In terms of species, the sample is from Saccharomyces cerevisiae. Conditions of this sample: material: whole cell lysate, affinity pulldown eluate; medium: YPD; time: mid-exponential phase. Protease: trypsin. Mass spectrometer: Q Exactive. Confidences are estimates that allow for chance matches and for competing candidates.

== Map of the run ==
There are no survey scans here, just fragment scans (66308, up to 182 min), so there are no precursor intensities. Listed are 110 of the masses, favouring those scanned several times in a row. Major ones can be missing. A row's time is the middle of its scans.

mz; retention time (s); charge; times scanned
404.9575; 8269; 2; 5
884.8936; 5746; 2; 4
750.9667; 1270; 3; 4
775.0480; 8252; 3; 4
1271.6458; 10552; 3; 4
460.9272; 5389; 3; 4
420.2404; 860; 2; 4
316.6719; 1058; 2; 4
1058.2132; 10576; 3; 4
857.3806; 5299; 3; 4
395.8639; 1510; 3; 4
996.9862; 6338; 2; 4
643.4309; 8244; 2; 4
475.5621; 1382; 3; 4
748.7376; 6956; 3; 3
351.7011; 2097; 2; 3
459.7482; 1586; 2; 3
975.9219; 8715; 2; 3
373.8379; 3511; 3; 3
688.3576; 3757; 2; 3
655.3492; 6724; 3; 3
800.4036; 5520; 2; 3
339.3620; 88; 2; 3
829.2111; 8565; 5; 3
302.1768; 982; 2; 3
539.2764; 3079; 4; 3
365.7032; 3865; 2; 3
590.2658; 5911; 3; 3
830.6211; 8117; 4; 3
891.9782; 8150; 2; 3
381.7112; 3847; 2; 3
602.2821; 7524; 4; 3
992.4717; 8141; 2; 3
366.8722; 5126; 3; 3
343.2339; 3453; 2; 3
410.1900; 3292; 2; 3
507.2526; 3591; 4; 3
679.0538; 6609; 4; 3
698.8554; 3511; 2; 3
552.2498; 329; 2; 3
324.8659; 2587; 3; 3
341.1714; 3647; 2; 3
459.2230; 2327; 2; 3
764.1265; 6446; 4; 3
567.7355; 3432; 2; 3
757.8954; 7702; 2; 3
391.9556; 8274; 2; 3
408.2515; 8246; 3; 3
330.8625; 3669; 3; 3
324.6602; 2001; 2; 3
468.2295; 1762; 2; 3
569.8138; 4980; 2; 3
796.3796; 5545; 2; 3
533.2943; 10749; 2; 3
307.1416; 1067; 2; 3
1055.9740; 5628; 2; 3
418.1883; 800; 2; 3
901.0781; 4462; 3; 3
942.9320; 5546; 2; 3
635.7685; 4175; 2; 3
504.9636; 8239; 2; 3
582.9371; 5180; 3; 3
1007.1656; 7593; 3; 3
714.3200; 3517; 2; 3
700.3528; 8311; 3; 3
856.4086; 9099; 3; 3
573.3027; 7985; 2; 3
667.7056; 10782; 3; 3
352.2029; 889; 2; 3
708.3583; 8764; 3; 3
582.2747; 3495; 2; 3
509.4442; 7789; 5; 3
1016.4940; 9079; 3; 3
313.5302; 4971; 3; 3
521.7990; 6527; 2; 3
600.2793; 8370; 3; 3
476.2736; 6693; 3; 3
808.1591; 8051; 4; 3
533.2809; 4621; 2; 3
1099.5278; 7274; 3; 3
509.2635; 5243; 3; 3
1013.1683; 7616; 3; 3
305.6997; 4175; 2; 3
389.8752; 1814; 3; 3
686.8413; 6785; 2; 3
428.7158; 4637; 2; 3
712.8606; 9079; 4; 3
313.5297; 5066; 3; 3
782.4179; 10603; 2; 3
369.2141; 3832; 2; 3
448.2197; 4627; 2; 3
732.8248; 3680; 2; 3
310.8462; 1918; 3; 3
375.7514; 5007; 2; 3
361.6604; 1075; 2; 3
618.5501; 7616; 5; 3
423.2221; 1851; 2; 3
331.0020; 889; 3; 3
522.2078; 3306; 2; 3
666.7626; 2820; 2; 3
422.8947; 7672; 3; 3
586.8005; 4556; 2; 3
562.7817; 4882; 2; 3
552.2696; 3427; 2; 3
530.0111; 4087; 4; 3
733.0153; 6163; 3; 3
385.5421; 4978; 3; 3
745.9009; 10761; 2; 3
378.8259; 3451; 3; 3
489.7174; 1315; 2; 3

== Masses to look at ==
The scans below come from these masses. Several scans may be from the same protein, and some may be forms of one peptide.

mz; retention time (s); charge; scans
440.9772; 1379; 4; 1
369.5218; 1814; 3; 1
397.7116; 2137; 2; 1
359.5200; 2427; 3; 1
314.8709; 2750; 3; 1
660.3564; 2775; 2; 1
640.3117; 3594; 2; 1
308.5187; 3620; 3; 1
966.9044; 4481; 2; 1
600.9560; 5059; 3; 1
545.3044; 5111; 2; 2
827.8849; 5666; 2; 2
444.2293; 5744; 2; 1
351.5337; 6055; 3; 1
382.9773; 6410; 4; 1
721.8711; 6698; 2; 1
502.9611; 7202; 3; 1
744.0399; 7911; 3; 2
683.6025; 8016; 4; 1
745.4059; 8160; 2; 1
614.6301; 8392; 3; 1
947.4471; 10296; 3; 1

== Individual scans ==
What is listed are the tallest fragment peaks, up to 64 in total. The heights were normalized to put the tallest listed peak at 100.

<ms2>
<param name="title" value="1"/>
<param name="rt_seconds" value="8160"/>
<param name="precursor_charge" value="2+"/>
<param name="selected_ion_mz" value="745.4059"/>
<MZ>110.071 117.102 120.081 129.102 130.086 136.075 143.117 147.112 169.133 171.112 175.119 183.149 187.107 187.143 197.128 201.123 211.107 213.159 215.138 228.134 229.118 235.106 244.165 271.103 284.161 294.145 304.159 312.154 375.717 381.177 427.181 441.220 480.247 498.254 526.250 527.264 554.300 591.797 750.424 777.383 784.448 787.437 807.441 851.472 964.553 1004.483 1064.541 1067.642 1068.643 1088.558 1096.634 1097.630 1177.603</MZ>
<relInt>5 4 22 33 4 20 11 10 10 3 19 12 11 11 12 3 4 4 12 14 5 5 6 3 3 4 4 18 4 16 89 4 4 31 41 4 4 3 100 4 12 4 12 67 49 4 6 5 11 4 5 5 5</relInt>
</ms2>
Assigned peaks: 750.424 is y6; 427.181 is b4; 851.472 is y7; 964.553 is y8; 526.250 is b5; 498.254 is a5; 175.119 is y1; 312.154 is b3; 215.138 is int(LT); 197.128 is int(PV); 187.143 is int(LT-CO); 169.133 is int(PV-CO); 229.118 is int(LD); 110.071 is imm. H; 213.159 is int(VL); 441.220 is y3; 554.300 is y4; 375.717 is y6^2; 304.159 is y2; 294.145 is b3-H2O; 284.161 is a3; 201.123 is int(SL)
Call: (pyro)-QSLDVLTPVLHER, 99%
From: SAGA complex/NuA4 acetyltransferase complex subunit TRA1 (TRA1, P38811)

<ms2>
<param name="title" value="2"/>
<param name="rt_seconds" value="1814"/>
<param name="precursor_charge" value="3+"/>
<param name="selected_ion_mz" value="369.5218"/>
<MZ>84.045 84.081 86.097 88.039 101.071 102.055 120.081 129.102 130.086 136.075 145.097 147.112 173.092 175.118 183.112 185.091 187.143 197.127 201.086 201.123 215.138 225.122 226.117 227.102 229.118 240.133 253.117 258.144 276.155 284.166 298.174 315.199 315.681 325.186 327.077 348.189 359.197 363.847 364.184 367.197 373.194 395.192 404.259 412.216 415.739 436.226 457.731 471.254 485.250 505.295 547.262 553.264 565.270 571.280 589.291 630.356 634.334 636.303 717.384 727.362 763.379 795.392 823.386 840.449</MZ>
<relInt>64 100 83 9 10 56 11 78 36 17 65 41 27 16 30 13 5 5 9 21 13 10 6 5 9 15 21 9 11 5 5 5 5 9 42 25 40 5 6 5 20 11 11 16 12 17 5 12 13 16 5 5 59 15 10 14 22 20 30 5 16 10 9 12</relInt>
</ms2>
Assigned peaks: 84.081 is imm. K-NH3; 86.097 is imm. L/I; 129.102 is y1-H2O; 84.045 is imm. E-H2O; 102.055 is imm. E; 147.112 is y1; 359.197 is y6^2; 130.086 is y1-NH3; 717.384 is y6; 348.189 is p-CH4SO^3; 630.356 is y5; 471.254 is y8-H2O^2; 415.739 is y7^2; 276.155 is y2; 258.144 is y2-H2O; 364.184 is p-NH3^3 isotope; 315.681 is y5^2; 363.847 is p-NH3^3
Call: M(ox)ELSTRPEK, 99%
From: Threonine--tRNA ligase, cytoplasmic (THS1, P04801)

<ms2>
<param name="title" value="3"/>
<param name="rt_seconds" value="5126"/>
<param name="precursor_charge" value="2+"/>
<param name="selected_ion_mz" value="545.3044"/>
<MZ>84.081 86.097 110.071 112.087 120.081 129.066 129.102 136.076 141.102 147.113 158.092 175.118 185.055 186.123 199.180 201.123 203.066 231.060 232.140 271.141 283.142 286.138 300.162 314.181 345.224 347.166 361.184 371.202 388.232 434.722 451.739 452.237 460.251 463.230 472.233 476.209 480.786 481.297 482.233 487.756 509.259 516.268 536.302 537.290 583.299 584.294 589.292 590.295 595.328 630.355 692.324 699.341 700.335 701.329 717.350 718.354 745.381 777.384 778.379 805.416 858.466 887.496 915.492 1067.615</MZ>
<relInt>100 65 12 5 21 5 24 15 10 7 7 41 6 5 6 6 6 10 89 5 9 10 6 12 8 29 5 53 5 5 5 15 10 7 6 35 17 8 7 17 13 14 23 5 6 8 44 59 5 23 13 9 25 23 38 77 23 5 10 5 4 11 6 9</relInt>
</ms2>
Assigned peaks: 84.081 is imm. K-NH3; 232.140 is y2; 86.097 is imm. L/I; 175.118 is y1; 536.302 is p-H2O^2; 745.381 is b6; 630.355 is b5; 887.496 is a8; 286.138 is int(DLG); 460.251 is y4; 345.224 is y3; 158.092 is y1-NH3; 915.492 is b8; 112.087 is imm. R-NH3; 361.184 is a3; 858.466 is b7
Call: LQM(ox)LKDLGR, 80%
From: Uncharacterized protein YKR015C (YKR015C, P36111), if the peptide is right

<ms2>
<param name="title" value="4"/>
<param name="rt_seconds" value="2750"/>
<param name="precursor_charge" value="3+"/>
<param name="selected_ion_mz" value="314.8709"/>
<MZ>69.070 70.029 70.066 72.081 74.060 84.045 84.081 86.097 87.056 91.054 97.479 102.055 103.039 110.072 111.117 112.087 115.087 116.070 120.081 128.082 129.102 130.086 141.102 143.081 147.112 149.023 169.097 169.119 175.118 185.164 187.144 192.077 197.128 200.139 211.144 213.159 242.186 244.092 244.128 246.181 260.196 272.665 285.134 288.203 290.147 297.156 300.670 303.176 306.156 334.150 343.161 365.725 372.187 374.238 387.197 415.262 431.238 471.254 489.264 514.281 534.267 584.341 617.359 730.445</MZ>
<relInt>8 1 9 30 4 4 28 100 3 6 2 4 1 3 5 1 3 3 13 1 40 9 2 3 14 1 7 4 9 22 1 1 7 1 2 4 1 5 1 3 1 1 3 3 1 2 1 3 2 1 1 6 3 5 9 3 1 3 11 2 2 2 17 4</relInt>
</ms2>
Assigned peaks: 86.097 is imm. L/I; 129.102 is y1-H2O; 72.081 is imm. V; 84.081 is imm. K-NH3; 185.164 is a2; 617.359 is y6; 147.112 is y1; 489.264 is y5; 130.086 is y1-NH3; 365.725 is y7^2; 374.238 is y4; 244.092 is int(DGA); 730.445 is y7; 74.060 is y1^2; 213.159 is b2; 415.262 is y8^2; 246.181 is y2; 471.254 is y5-H2O; 372.187 is int(KDGA); 300.670 is y6-NH3^2; 244.128 is int(KD); 343.161 is int(DGAV); 242.186 is int(LK)
Call: IVLKDGAVK, 99%
From: Threonine--tRNA ligase, cytoplasmic (THS1, P04801)

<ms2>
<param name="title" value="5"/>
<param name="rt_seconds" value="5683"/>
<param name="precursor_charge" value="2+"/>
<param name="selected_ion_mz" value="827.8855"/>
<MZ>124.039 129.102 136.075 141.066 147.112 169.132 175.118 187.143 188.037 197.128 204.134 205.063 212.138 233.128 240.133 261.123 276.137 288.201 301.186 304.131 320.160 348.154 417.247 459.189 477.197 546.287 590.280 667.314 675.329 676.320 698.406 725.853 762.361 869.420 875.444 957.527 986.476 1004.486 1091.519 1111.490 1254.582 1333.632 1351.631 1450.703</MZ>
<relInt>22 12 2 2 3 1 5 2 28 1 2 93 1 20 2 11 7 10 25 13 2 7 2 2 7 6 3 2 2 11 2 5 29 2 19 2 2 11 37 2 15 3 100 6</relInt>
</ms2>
Assigned peaks: 1351.631 is y11; 205.063 is b2; 1091.519 is y9; 762.361 is y6; 233.128 is int(PY-CO); 875.444 is y7; 1254.582 is y10; 304.131 is b3; 1004.486 is y8; 676.320 is y11^2; 261.123 is int(PY); 288.201 is y2; 348.154 is int(PYS); 276.137 is a3; 477.197 is int(PYSE); 546.287 is y4; 1450.703 is y12; 175.118 is y1; 725.853 is y12^2; 590.280 is int(PYSEI); 1333.632 is y11-H2O; 136.075 is imm. Y; 240.133 is b3-CH4SO; 675.329 is y5; 417.247 is y3; 667.314 is y11-H2O^2; 986.476 is y8-H2O; 141.066 is b2-CH4SO; 169.132 is int(VP-CO); 197.128 is int(VP)
Call: GM(ox)VPYSEISEEEIR, 99%
From: Thiamine transporter (THI7, Q05998) (or a close relative)

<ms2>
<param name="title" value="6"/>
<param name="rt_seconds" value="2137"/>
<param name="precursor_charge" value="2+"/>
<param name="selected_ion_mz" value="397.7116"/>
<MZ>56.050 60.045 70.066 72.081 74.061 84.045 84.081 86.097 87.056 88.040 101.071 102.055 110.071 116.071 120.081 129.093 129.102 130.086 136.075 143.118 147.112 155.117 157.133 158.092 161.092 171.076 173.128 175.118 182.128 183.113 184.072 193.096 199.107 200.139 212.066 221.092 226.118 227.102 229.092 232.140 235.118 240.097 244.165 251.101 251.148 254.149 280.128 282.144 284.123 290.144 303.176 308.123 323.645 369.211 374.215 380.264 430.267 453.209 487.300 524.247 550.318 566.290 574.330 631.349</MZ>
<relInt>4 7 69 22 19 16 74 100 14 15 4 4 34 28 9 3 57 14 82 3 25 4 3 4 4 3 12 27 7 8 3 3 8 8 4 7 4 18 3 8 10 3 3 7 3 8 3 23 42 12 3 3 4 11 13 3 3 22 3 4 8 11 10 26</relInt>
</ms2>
Assigned peaks: 86.097 is imm. L/I; 136.075 is imm. Y; 175.118 is y1; 631.349 is y6; 84.045 is imm. Q-NH3; 374.215 is y3; 574.330 is y5; 221.092 is b2; 60.045 is imm. S; 158.092 is y1-NH3; 101.071 is imm. Q; 308.123 is b3; 487.300 is y4; 193.096 is a2; 303.176 is y2; 280.128 is a3
Call: YGSLAQR, 99%
From: Protein phosphatase PP2A regulatory subunit B (CDC55, Q00362)

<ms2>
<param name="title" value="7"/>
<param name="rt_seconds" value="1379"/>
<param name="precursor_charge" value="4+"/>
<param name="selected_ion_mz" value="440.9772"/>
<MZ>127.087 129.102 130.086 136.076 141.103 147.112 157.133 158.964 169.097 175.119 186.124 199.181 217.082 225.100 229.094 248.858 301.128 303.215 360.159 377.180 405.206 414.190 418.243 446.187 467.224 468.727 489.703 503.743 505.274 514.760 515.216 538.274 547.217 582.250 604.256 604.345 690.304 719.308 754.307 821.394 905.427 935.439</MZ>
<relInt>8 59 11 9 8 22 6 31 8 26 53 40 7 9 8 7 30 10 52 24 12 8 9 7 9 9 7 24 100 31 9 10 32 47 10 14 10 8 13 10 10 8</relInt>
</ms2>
Assigned peaks: 505.274 is y4; 129.102 is y1-H2O; 186.124 is b2; 514.760 is b10^2; 147.112 is y1; 604.345 is y5; 130.086 is y1-NH3; 905.427 is y8; 303.215 is y2; 418.243 is y3; 169.097 is y4^3
Call: GKRPSTTQGDEVSDRK, 99%
From: 25S rRNA (cytosine(2870)-C(5))-methyltransferase (NOP2, P40991)

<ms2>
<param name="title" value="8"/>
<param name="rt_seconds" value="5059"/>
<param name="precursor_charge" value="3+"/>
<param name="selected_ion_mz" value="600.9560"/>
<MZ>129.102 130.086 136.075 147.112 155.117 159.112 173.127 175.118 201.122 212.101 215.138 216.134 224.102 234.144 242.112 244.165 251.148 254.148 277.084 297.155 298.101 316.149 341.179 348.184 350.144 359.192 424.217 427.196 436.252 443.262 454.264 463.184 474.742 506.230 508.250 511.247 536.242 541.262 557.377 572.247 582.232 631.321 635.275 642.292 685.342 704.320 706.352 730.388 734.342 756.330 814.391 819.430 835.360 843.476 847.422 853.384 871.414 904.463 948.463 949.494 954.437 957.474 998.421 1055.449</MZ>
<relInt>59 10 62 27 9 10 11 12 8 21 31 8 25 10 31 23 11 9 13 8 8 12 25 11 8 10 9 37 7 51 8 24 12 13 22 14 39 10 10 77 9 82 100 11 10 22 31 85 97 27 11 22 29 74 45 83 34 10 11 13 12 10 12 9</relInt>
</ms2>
Assigned peaks: 635.275 is b5; 734.342 is b6; 853.384 is y7; 136.075 is imm. Y; 129.102 is y1-H2O; 847.422 is b7; 427.196 is y7^2; 706.352 is a6; 835.360 is y7-H2O; 147.112 is y1; 756.330 is y6; 819.430 is a7; 704.320 is y12-NH3^2; 511.247 is y4; 506.230 is b4; 954.437 is y8; 474.742 is b8^2; 348.184 is y3; 948.463 is b8; 642.292 is y5; 130.086 is y1-NH3; 234.144 is y2; 424.217 is b7^2; 216.134 is y2-H2O
Call: RGYEEVITPNMYNSK, 99%
From: Threonine--tRNA ligase, cytoplasmic (THS1, P04801)

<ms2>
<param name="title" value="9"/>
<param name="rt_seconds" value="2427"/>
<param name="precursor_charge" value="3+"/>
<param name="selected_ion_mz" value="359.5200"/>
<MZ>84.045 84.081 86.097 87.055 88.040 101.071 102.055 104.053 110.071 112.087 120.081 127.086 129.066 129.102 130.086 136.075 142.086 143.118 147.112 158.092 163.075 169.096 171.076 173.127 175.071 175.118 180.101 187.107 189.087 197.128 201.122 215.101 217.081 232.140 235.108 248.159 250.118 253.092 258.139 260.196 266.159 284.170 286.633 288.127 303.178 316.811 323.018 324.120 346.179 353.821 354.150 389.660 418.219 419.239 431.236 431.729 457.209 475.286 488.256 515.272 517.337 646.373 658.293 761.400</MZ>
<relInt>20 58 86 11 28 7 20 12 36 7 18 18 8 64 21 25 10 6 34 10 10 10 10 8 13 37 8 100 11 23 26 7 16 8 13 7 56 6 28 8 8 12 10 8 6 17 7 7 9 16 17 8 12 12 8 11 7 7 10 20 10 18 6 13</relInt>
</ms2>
Assigned peaks: 187.107 is a2; 86.097 is imm. L/I; 129.102 is y1-H2O; 84.081 is imm. K-NH3; 147.112 is y1; 88.040 is a1; 130.086 is y1-NH3; 84.045 is imm. E-H2O; 102.055 is imm. E; 646.373 is y5; 761.400 is y6; 431.729 is y7^2; 517.337 is y4; 260.196 is y2; 215.101 is b2; 457.209 is b8-NH3^2
Call: DVTDEEKLK, 99%
From: Clustered mitochondria protein 1 (CLU1, Q03690)

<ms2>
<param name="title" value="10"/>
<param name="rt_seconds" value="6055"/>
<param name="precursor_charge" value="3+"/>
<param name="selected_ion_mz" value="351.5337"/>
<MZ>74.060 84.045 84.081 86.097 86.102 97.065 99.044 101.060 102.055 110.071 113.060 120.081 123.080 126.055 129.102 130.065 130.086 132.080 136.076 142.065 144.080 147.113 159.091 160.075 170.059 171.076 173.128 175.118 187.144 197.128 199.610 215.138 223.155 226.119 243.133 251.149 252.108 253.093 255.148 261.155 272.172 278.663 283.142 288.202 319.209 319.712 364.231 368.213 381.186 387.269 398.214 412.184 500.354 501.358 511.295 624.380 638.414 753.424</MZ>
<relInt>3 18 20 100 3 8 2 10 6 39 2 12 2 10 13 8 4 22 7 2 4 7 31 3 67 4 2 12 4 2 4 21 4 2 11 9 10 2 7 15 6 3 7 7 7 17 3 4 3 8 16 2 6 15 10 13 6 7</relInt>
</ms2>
Assigned peaks: 86.097 is imm. L/I; 110.071 is imm. H; 159.091 is imm. W; 84.081 is imm. K-NH3; 84.045 is imm. E-H2O; 398.214 is y3; 261.155 is y2; 129.102 is y1-H2O; 624.380 is y5; 511.295 is y4; 147.113 is y1; 753.424 is y6; 272.172 is a2; 102.055 is imm. E; 199.610 is y3^2; 130.086 is y1-NH3; 368.213 is y6-H2O^2; 364.231 is int(LLH); 74.060 is y1^2; 381.186 is y3-NH3
Call: WLELLHNK, 99%
From: SAGA complex/NuA4 acetyltransferase complex subunit TRA1 (TRA1, P38811)

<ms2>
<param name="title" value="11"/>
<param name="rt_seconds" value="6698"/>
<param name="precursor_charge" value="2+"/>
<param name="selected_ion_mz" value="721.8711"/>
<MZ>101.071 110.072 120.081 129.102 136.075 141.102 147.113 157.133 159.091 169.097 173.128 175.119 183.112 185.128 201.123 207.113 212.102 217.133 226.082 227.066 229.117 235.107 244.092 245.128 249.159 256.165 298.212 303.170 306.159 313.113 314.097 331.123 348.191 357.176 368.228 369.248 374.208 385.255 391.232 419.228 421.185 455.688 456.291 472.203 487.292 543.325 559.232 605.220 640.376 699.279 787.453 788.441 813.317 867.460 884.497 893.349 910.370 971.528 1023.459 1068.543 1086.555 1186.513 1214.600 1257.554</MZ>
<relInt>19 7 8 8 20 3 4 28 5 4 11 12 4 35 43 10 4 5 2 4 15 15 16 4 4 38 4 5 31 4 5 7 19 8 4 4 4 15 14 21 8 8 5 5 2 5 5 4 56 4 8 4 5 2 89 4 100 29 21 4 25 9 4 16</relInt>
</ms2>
Assigned peaks: 884.497 is y8; 640.376 is y6; 201.123 is a2; 971.528 is y9; 1086.555 is y10; 101.071 is imm. Q; 385.255 is y3; 229.117 is b2; 175.119 is y1; 357.176 is b3; 120.081 is imm. F; 331.123 is int(QDS); 472.203 is b4; 456.291 is y4; 559.232 is b5; 543.325 is y5; 313.113 is int(QDS-H2O); 368.228 is y3-NH3; 1068.543 is y10-H2O
Call: DLQDSPFPSAPLR, 90%
From: F-actin-capping protein subunit beta (CAP2, P13517)

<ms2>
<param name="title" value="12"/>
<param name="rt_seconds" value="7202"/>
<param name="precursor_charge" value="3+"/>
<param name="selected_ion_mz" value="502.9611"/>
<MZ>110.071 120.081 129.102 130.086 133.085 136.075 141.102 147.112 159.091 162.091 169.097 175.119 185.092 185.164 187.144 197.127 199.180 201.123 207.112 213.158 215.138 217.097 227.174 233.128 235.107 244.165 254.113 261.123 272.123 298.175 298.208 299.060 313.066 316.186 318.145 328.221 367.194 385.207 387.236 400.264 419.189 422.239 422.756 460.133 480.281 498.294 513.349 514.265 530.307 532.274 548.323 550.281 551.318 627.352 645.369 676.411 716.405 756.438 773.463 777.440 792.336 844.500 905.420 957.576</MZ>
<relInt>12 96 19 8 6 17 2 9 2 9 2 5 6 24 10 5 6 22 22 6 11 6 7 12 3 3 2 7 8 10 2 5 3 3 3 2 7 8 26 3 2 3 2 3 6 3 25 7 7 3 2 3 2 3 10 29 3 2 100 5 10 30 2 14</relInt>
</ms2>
Assigned peaks: 773.463 is y6; 120.081 is imm. F; 844.500 is y7; 676.411 is y5; 387.236 is y6^2; 513.349 is y4; 207.112 is a2; 129.102 is y1-H2O; 136.075 is imm. Y; 957.576 is y8; 233.128 is int(PY-CO); 215.138 is int(TL); 187.144 is int(TL-CO); 298.175 is int(TTL-H2O); 147.112 is y1; 130.086 is y1-NH3; 261.123 is int(PY); 227.174 is int(LL); 530.307 is int(PYIR); 199.180 is int(LL-CO); 217.097 is b2-H2O; 197.127 is int(TL-H2O); 316.186 is int(TTL); 400.264 is y3; 235.107 is b2; 532.274 is b5-H2O; 244.165 is y2; 550.281 is b5; 318.145 is b3-H2O; 419.189 is b4-H2O; 756.438 is y6-NH3; 328.221 is int(TLL); 141.102 is int(AP-CO); 422.756 is y7^2; 169.097 is int(AP)
Call: FSTTLLAPYIRPK, 99%
From: SAGA complex/NuA4 acetyltransferase complex subunit TRA1 (TRA1, P38811)

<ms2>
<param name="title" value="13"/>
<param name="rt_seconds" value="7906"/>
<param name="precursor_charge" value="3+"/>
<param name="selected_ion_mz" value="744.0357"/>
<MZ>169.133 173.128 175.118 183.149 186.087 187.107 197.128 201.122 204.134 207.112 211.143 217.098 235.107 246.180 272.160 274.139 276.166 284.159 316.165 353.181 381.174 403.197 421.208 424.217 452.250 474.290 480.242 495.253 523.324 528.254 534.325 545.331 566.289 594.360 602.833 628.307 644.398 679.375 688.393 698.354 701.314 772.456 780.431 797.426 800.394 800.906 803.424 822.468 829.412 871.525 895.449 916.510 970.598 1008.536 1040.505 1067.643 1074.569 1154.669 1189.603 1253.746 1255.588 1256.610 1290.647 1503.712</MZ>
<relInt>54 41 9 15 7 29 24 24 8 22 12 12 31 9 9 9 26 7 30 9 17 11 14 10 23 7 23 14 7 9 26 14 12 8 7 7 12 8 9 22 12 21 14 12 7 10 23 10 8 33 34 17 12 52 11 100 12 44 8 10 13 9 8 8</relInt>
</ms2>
Assigned peaks: 173.128 is a2; 276.166 is y2; 201.122 is b2; 698.354 is y6; 1255.588 is y11; 797.426 is y7; 1040.505 is y9; 272.160 is b3; 528.254 is y4; 175.118 is y1; 1503.712 is y13; 628.307 is y11^2
Call: SLANPIMTFSQNEVGLHDTR, 99%
From: Membrane protein PTM1 (PTM1, P32857)

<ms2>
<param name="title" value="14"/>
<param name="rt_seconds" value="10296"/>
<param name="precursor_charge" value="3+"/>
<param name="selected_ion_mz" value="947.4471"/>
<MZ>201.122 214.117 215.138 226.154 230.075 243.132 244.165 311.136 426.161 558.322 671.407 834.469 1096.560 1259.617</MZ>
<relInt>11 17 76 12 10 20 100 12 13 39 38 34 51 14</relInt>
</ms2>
Assigned peaks: 244.165 is y2; 215.138 is a2; 1096.560 is y9; 558.322 is y5; 671.407 is y6; 834.469 is y7; 243.132 is b2; 1259.617 is y10; 311.136 is int(FY); 226.154 is y2-H2O; 201.122 is int(IS); 230.075 is int(DN)
Call: ELAEDFEKELDNFYDFYISNIPK as its M+1 isotope, 55% / ELAEDFEKELDN(deam)FYDFYISNIPK, 30%
From: SAGA complex/NuA4 acetyltransferase complex subunit TRA1 (TRA1, P38811)

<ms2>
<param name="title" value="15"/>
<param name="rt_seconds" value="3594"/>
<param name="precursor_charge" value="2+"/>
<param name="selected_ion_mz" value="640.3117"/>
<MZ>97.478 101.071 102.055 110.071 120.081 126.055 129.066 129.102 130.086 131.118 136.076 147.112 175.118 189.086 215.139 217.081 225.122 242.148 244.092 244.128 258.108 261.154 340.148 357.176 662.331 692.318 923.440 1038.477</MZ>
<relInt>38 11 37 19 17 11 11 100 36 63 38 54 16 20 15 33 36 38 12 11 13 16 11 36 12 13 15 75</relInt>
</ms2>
Assigned peaks: 129.102 is y1-H2O; 1038.477 is y8; 147.112 is y1; 242.148 is b2; 136.076 is imm. Y; 102.055 is imm. E; 130.086 is y1-NH3; 357.176 is b3; 225.122 is b2-NH3; 261.154 is y2; 923.440 is y7; 258.108 is int(EQ); 244.092 is int(QD); 101.071 is imm. Q; 340.148 is b3-NH3; 244.128 is y2-NH3
Call: IQDLEQEYNK, 90%
From: DNA polymerase eta (RAD30, Q04049)

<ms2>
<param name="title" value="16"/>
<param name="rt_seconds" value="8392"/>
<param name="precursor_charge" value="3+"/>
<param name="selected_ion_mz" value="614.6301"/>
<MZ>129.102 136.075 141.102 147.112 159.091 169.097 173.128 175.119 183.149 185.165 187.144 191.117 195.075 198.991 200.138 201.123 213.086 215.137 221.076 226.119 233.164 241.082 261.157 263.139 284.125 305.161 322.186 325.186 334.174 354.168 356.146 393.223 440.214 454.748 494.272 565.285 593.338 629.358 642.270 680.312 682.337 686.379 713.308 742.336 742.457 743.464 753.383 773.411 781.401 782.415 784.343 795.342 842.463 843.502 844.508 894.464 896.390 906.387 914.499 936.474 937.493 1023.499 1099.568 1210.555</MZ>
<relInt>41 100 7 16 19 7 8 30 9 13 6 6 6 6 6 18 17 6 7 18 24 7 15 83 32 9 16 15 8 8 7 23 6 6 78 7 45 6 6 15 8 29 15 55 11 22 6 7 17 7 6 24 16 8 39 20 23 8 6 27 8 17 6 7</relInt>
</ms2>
Assigned peaks: 136.075 is imm. Y; 494.272 is y4; 742.336 is y6; 593.338 is y5; 175.119 is y1; 936.474 is b8; 393.223 is y3; 322.186 is y2; 305.161 is y2-NH3
Call: YPIKETGFYC(mmts)VTAFR as its M+1 isotope, 99%
From: Membrane protein PTM1 (PTM1, P32857)

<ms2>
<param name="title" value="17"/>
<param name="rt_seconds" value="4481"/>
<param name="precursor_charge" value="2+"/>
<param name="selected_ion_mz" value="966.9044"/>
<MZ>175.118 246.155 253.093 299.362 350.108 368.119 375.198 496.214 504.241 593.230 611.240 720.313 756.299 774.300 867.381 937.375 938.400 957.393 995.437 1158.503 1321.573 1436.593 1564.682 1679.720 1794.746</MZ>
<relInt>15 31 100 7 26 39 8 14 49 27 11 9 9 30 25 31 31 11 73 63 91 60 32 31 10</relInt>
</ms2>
Assigned peaks: 253.093 is b2; 1321.573 is y11; 995.437 is y9; 1158.503 is y10; 1436.593 is y12; 504.241 is y4; 368.119 is b3; 1564.682 is y13; 246.155 is y2; 1679.720 is y14; 937.375 is b7; 774.300 is b6; 593.230 is b5-H2O; 350.108 is b3-H2O; 867.381 is y7; 175.118 is y1; 496.214 is b4; 611.240 is b5; 957.393 is p-H2O^2; 1794.746 is y15; 720.313 is y6; 756.299 is b6-H2O; 375.198 is y3
Call: HDDKDYYGAFTDEEAR as its M+1 isotope, 99%
From: Thiamine transporter (THI7, Q05998) (or a close relative)

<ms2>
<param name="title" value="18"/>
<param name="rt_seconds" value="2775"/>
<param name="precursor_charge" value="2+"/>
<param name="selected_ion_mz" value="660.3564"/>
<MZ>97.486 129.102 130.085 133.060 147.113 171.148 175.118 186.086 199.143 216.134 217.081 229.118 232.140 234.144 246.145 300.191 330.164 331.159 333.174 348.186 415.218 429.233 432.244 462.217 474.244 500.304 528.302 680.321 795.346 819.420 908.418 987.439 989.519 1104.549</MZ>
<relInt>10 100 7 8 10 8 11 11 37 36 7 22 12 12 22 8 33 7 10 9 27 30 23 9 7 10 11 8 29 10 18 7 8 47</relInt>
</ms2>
Assigned peaks: no assignments
Call: no confident match

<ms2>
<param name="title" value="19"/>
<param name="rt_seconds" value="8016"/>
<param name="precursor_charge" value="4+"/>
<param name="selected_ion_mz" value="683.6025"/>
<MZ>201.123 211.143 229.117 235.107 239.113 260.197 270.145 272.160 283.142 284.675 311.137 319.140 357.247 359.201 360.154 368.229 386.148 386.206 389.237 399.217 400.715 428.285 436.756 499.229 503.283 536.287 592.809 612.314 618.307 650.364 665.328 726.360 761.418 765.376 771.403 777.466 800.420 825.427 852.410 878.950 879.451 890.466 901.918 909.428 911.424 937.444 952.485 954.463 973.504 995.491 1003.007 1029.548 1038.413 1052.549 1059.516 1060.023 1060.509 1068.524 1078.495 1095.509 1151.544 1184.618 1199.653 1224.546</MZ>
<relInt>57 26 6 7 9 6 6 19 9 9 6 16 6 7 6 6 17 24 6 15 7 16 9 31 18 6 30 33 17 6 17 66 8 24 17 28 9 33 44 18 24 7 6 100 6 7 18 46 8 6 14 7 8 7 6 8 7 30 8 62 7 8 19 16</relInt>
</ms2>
Compared with scan 13, this peptide measures about 501.30 Da heavier. Shared peaks include scan 13's b2 and b3. Shifted by that mass, divided by the ion's charge: that scan's y2 to 777.466 (y6 here), y4 to 1029.548 (y8 here), y6 to 1199.653 (y10 here), y11^2 to 878.950 (y15^2 here).
Assigned peaks: 201.123 is b2; 1068.524 is y18^2; 777.466 is y6; 386.206 is b4; 879.451 is y15^2 isotope; 1199.653 is y10; 272.160 is b3; 503.283 is y4-NH3; 878.950 is y15^2; 952.485 is y16^2; 771.403 is y13^2; 1003.007 is y17^2; 283.142 is int(ANP); 1060.023 is y18-NH3^2; 1029.548 is y8; 389.237 is y6^2; 357.247 is y3; 1059.516 is y18-H2O^2; 260.197 is y2
Call: SLANPIMTFSQNEVGLHDTRYPIK, 99%
From: Membrane protein PTM1 (PTM1, P32857)

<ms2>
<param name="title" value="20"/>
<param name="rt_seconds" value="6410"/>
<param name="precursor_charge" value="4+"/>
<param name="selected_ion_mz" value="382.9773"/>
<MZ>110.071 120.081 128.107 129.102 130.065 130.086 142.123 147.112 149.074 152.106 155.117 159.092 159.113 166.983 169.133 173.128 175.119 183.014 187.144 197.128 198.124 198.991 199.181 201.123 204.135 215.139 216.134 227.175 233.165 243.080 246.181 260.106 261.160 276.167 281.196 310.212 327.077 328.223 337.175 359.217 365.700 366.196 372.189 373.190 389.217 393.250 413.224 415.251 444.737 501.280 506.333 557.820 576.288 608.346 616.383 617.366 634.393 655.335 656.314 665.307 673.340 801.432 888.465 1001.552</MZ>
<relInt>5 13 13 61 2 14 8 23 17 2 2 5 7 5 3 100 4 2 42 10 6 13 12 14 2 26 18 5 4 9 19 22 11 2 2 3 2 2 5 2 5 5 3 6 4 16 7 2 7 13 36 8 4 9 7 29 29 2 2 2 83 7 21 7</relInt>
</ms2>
Assigned peaks: 173.128 is a2; 673.340 is y5; 888.465 is y7; 201.123 is b2; 501.280 is y8^2; 608.346 is y10^2; 557.820 is y9^2; 444.737 is y7^2; 1001.552 is y8; 801.432 is y6; 413.224 is y3; 110.071 is imm. H; 337.175 is y5^2; 576.288 is y4; 175.119 is y1; 389.217 is int(KPY); 310.212 is int(IIT-H2O); 276.167 is y2; 656.314 is y5-NH3; 655.335 is y5-H2O; 415.251 is b4; 328.223 is int(IIT)
Call: SIITLLSKPYHTR, 99%
From: SAGA complex/NuA4 acetyltransferase complex subunit TRA1 (TRA1, P38811)

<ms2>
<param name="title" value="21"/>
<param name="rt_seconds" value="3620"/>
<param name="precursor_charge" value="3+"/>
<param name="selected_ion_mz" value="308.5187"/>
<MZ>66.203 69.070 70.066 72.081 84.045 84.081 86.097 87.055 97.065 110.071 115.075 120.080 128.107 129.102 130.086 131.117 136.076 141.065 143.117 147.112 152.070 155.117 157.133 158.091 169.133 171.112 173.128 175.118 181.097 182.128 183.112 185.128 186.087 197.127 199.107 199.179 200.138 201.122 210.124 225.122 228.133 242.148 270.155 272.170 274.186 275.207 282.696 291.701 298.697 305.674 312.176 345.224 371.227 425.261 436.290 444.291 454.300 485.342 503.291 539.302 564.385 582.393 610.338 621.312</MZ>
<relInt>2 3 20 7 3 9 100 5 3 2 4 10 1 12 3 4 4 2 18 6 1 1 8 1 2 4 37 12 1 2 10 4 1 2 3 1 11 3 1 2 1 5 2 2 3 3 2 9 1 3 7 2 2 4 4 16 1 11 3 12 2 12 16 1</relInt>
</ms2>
Assigned peaks: 86.097 is imm. L/I; 173.128 is a2; 610.338 is y5; 175.118 is y1; 539.302 is y4; 200.138 is int(NI-CO); 183.112 is b2-H2O; 157.133 is int(IA-CO); 312.176 is y2; 87.055 is imm. N; 185.128 is int(IA); 425.261 is y3; 305.674 is y5^2; 201.122 is b2; 270.155 is y4^2; 110.071 is imm. H; 186.087 is int(AN); 158.091 is y1-NH3; 228.133 is int(NI)
Call: SLIANIHR, 99%
From: 25S rRNA (cytosine(2870)-C(5))-methyltransferase (NOP2, P40991)

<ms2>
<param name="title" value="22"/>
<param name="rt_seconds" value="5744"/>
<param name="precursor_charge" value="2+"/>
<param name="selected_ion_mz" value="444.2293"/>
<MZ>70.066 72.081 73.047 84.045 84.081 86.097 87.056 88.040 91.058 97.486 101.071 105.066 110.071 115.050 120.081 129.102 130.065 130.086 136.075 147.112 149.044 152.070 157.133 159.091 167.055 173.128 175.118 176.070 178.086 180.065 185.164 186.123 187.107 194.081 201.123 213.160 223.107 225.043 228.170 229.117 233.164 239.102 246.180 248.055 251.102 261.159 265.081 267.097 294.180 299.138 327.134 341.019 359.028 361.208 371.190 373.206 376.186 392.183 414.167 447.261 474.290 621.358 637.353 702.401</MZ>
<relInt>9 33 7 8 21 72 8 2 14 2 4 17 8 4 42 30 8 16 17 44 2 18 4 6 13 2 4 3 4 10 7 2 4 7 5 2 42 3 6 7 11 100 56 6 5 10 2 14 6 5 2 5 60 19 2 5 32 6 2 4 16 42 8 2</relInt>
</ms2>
Assigned peaks: no assignments
Call: unassigned

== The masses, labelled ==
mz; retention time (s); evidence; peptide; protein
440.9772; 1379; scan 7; GKRPSTTQGDEVSDRK; NOP2
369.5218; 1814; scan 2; M(ox)ELSTRPEK; THS1
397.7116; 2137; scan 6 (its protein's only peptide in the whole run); YGSLAQR; CDC55 (rests on one peptide)
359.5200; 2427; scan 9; DVTDEEKLK; CLU1
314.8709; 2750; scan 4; IVLKDGAVK; THS1
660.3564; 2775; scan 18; no label; -
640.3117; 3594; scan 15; IQDLEQEYNK; RAD30
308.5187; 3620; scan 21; SLIANIHR; NOP2
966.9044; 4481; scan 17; HDDKDYYGAFTDEEAR as its M+1 isotope; THI7 (or a close relative)
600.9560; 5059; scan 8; RGYEEVITPNMYNSK; THS1
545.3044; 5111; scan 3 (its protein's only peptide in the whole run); LQM(ox)LKDLGR (uncertain); YKR015C, if the peptide is right (rests on one peptide)
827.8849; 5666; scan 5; GM(ox)VPYSEISEEEIR; THI7 (or a close relative)
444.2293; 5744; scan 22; no label; -
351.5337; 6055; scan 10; WLELLHNK; TRA1
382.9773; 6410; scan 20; SIITLLSKPYHTR; TRA1
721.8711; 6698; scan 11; DLQDSPFPSAPLR; CAP2
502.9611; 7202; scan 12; FSTTLLAPYIRPK; TRA1
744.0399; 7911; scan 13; SLANPIMTFSQNEVGLHDTR; PTM1
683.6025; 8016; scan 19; SLANPIMTFSQNEVGLHDTRYPIK; PTM1
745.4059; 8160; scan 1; (pyro)-QSLDVLTPVLHER; TRA1
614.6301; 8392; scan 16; YPIKETGFYC(mmts)VTAFR as its M+1 isotope; PTM1
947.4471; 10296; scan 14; ELAEDFEKELDNFYDFYISNIPK as its M+1 isotope (uncertain); TRA1

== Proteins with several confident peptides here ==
- Scans 1, 10, 12, 14 and 20: 5 peptides of SAGA complex/NuA4 acetyltransferase complex subunit TRA1 (TRA1, P38811). These scans cover residues 1635-1657, 1833-1840, 1944-1956, 2582-2594 and 3283-3295 of its 3744 residues.
- Scans 2, 4 and 8: 3 peptides of Threonine--tRNA ligase, cytoplasmic (THS1, P04801). These scans cover residues 77-85, 374-388 and 503-511 of its 734 residues.
- Scans 5 and 17: 2 peptides of Thiamine transporter (THI7, Q05998). These scans cover residues 510-525 and 528-541 of its 598 residues. Each could also come from a close relative.
- Scans 7 and 21: 2 peptides of 25S rRNA (cytosine(2870)-C(5))-methyltransferase (NOP2, P40991). These scans cover residues 34-49 and 385-392 of its 618 residues.
- Scans 13, 16 and 19: 3 peptides of Membrane protein PTM1 (PTM1, P32857). These scans cover residues 134-168 of its 523 residues.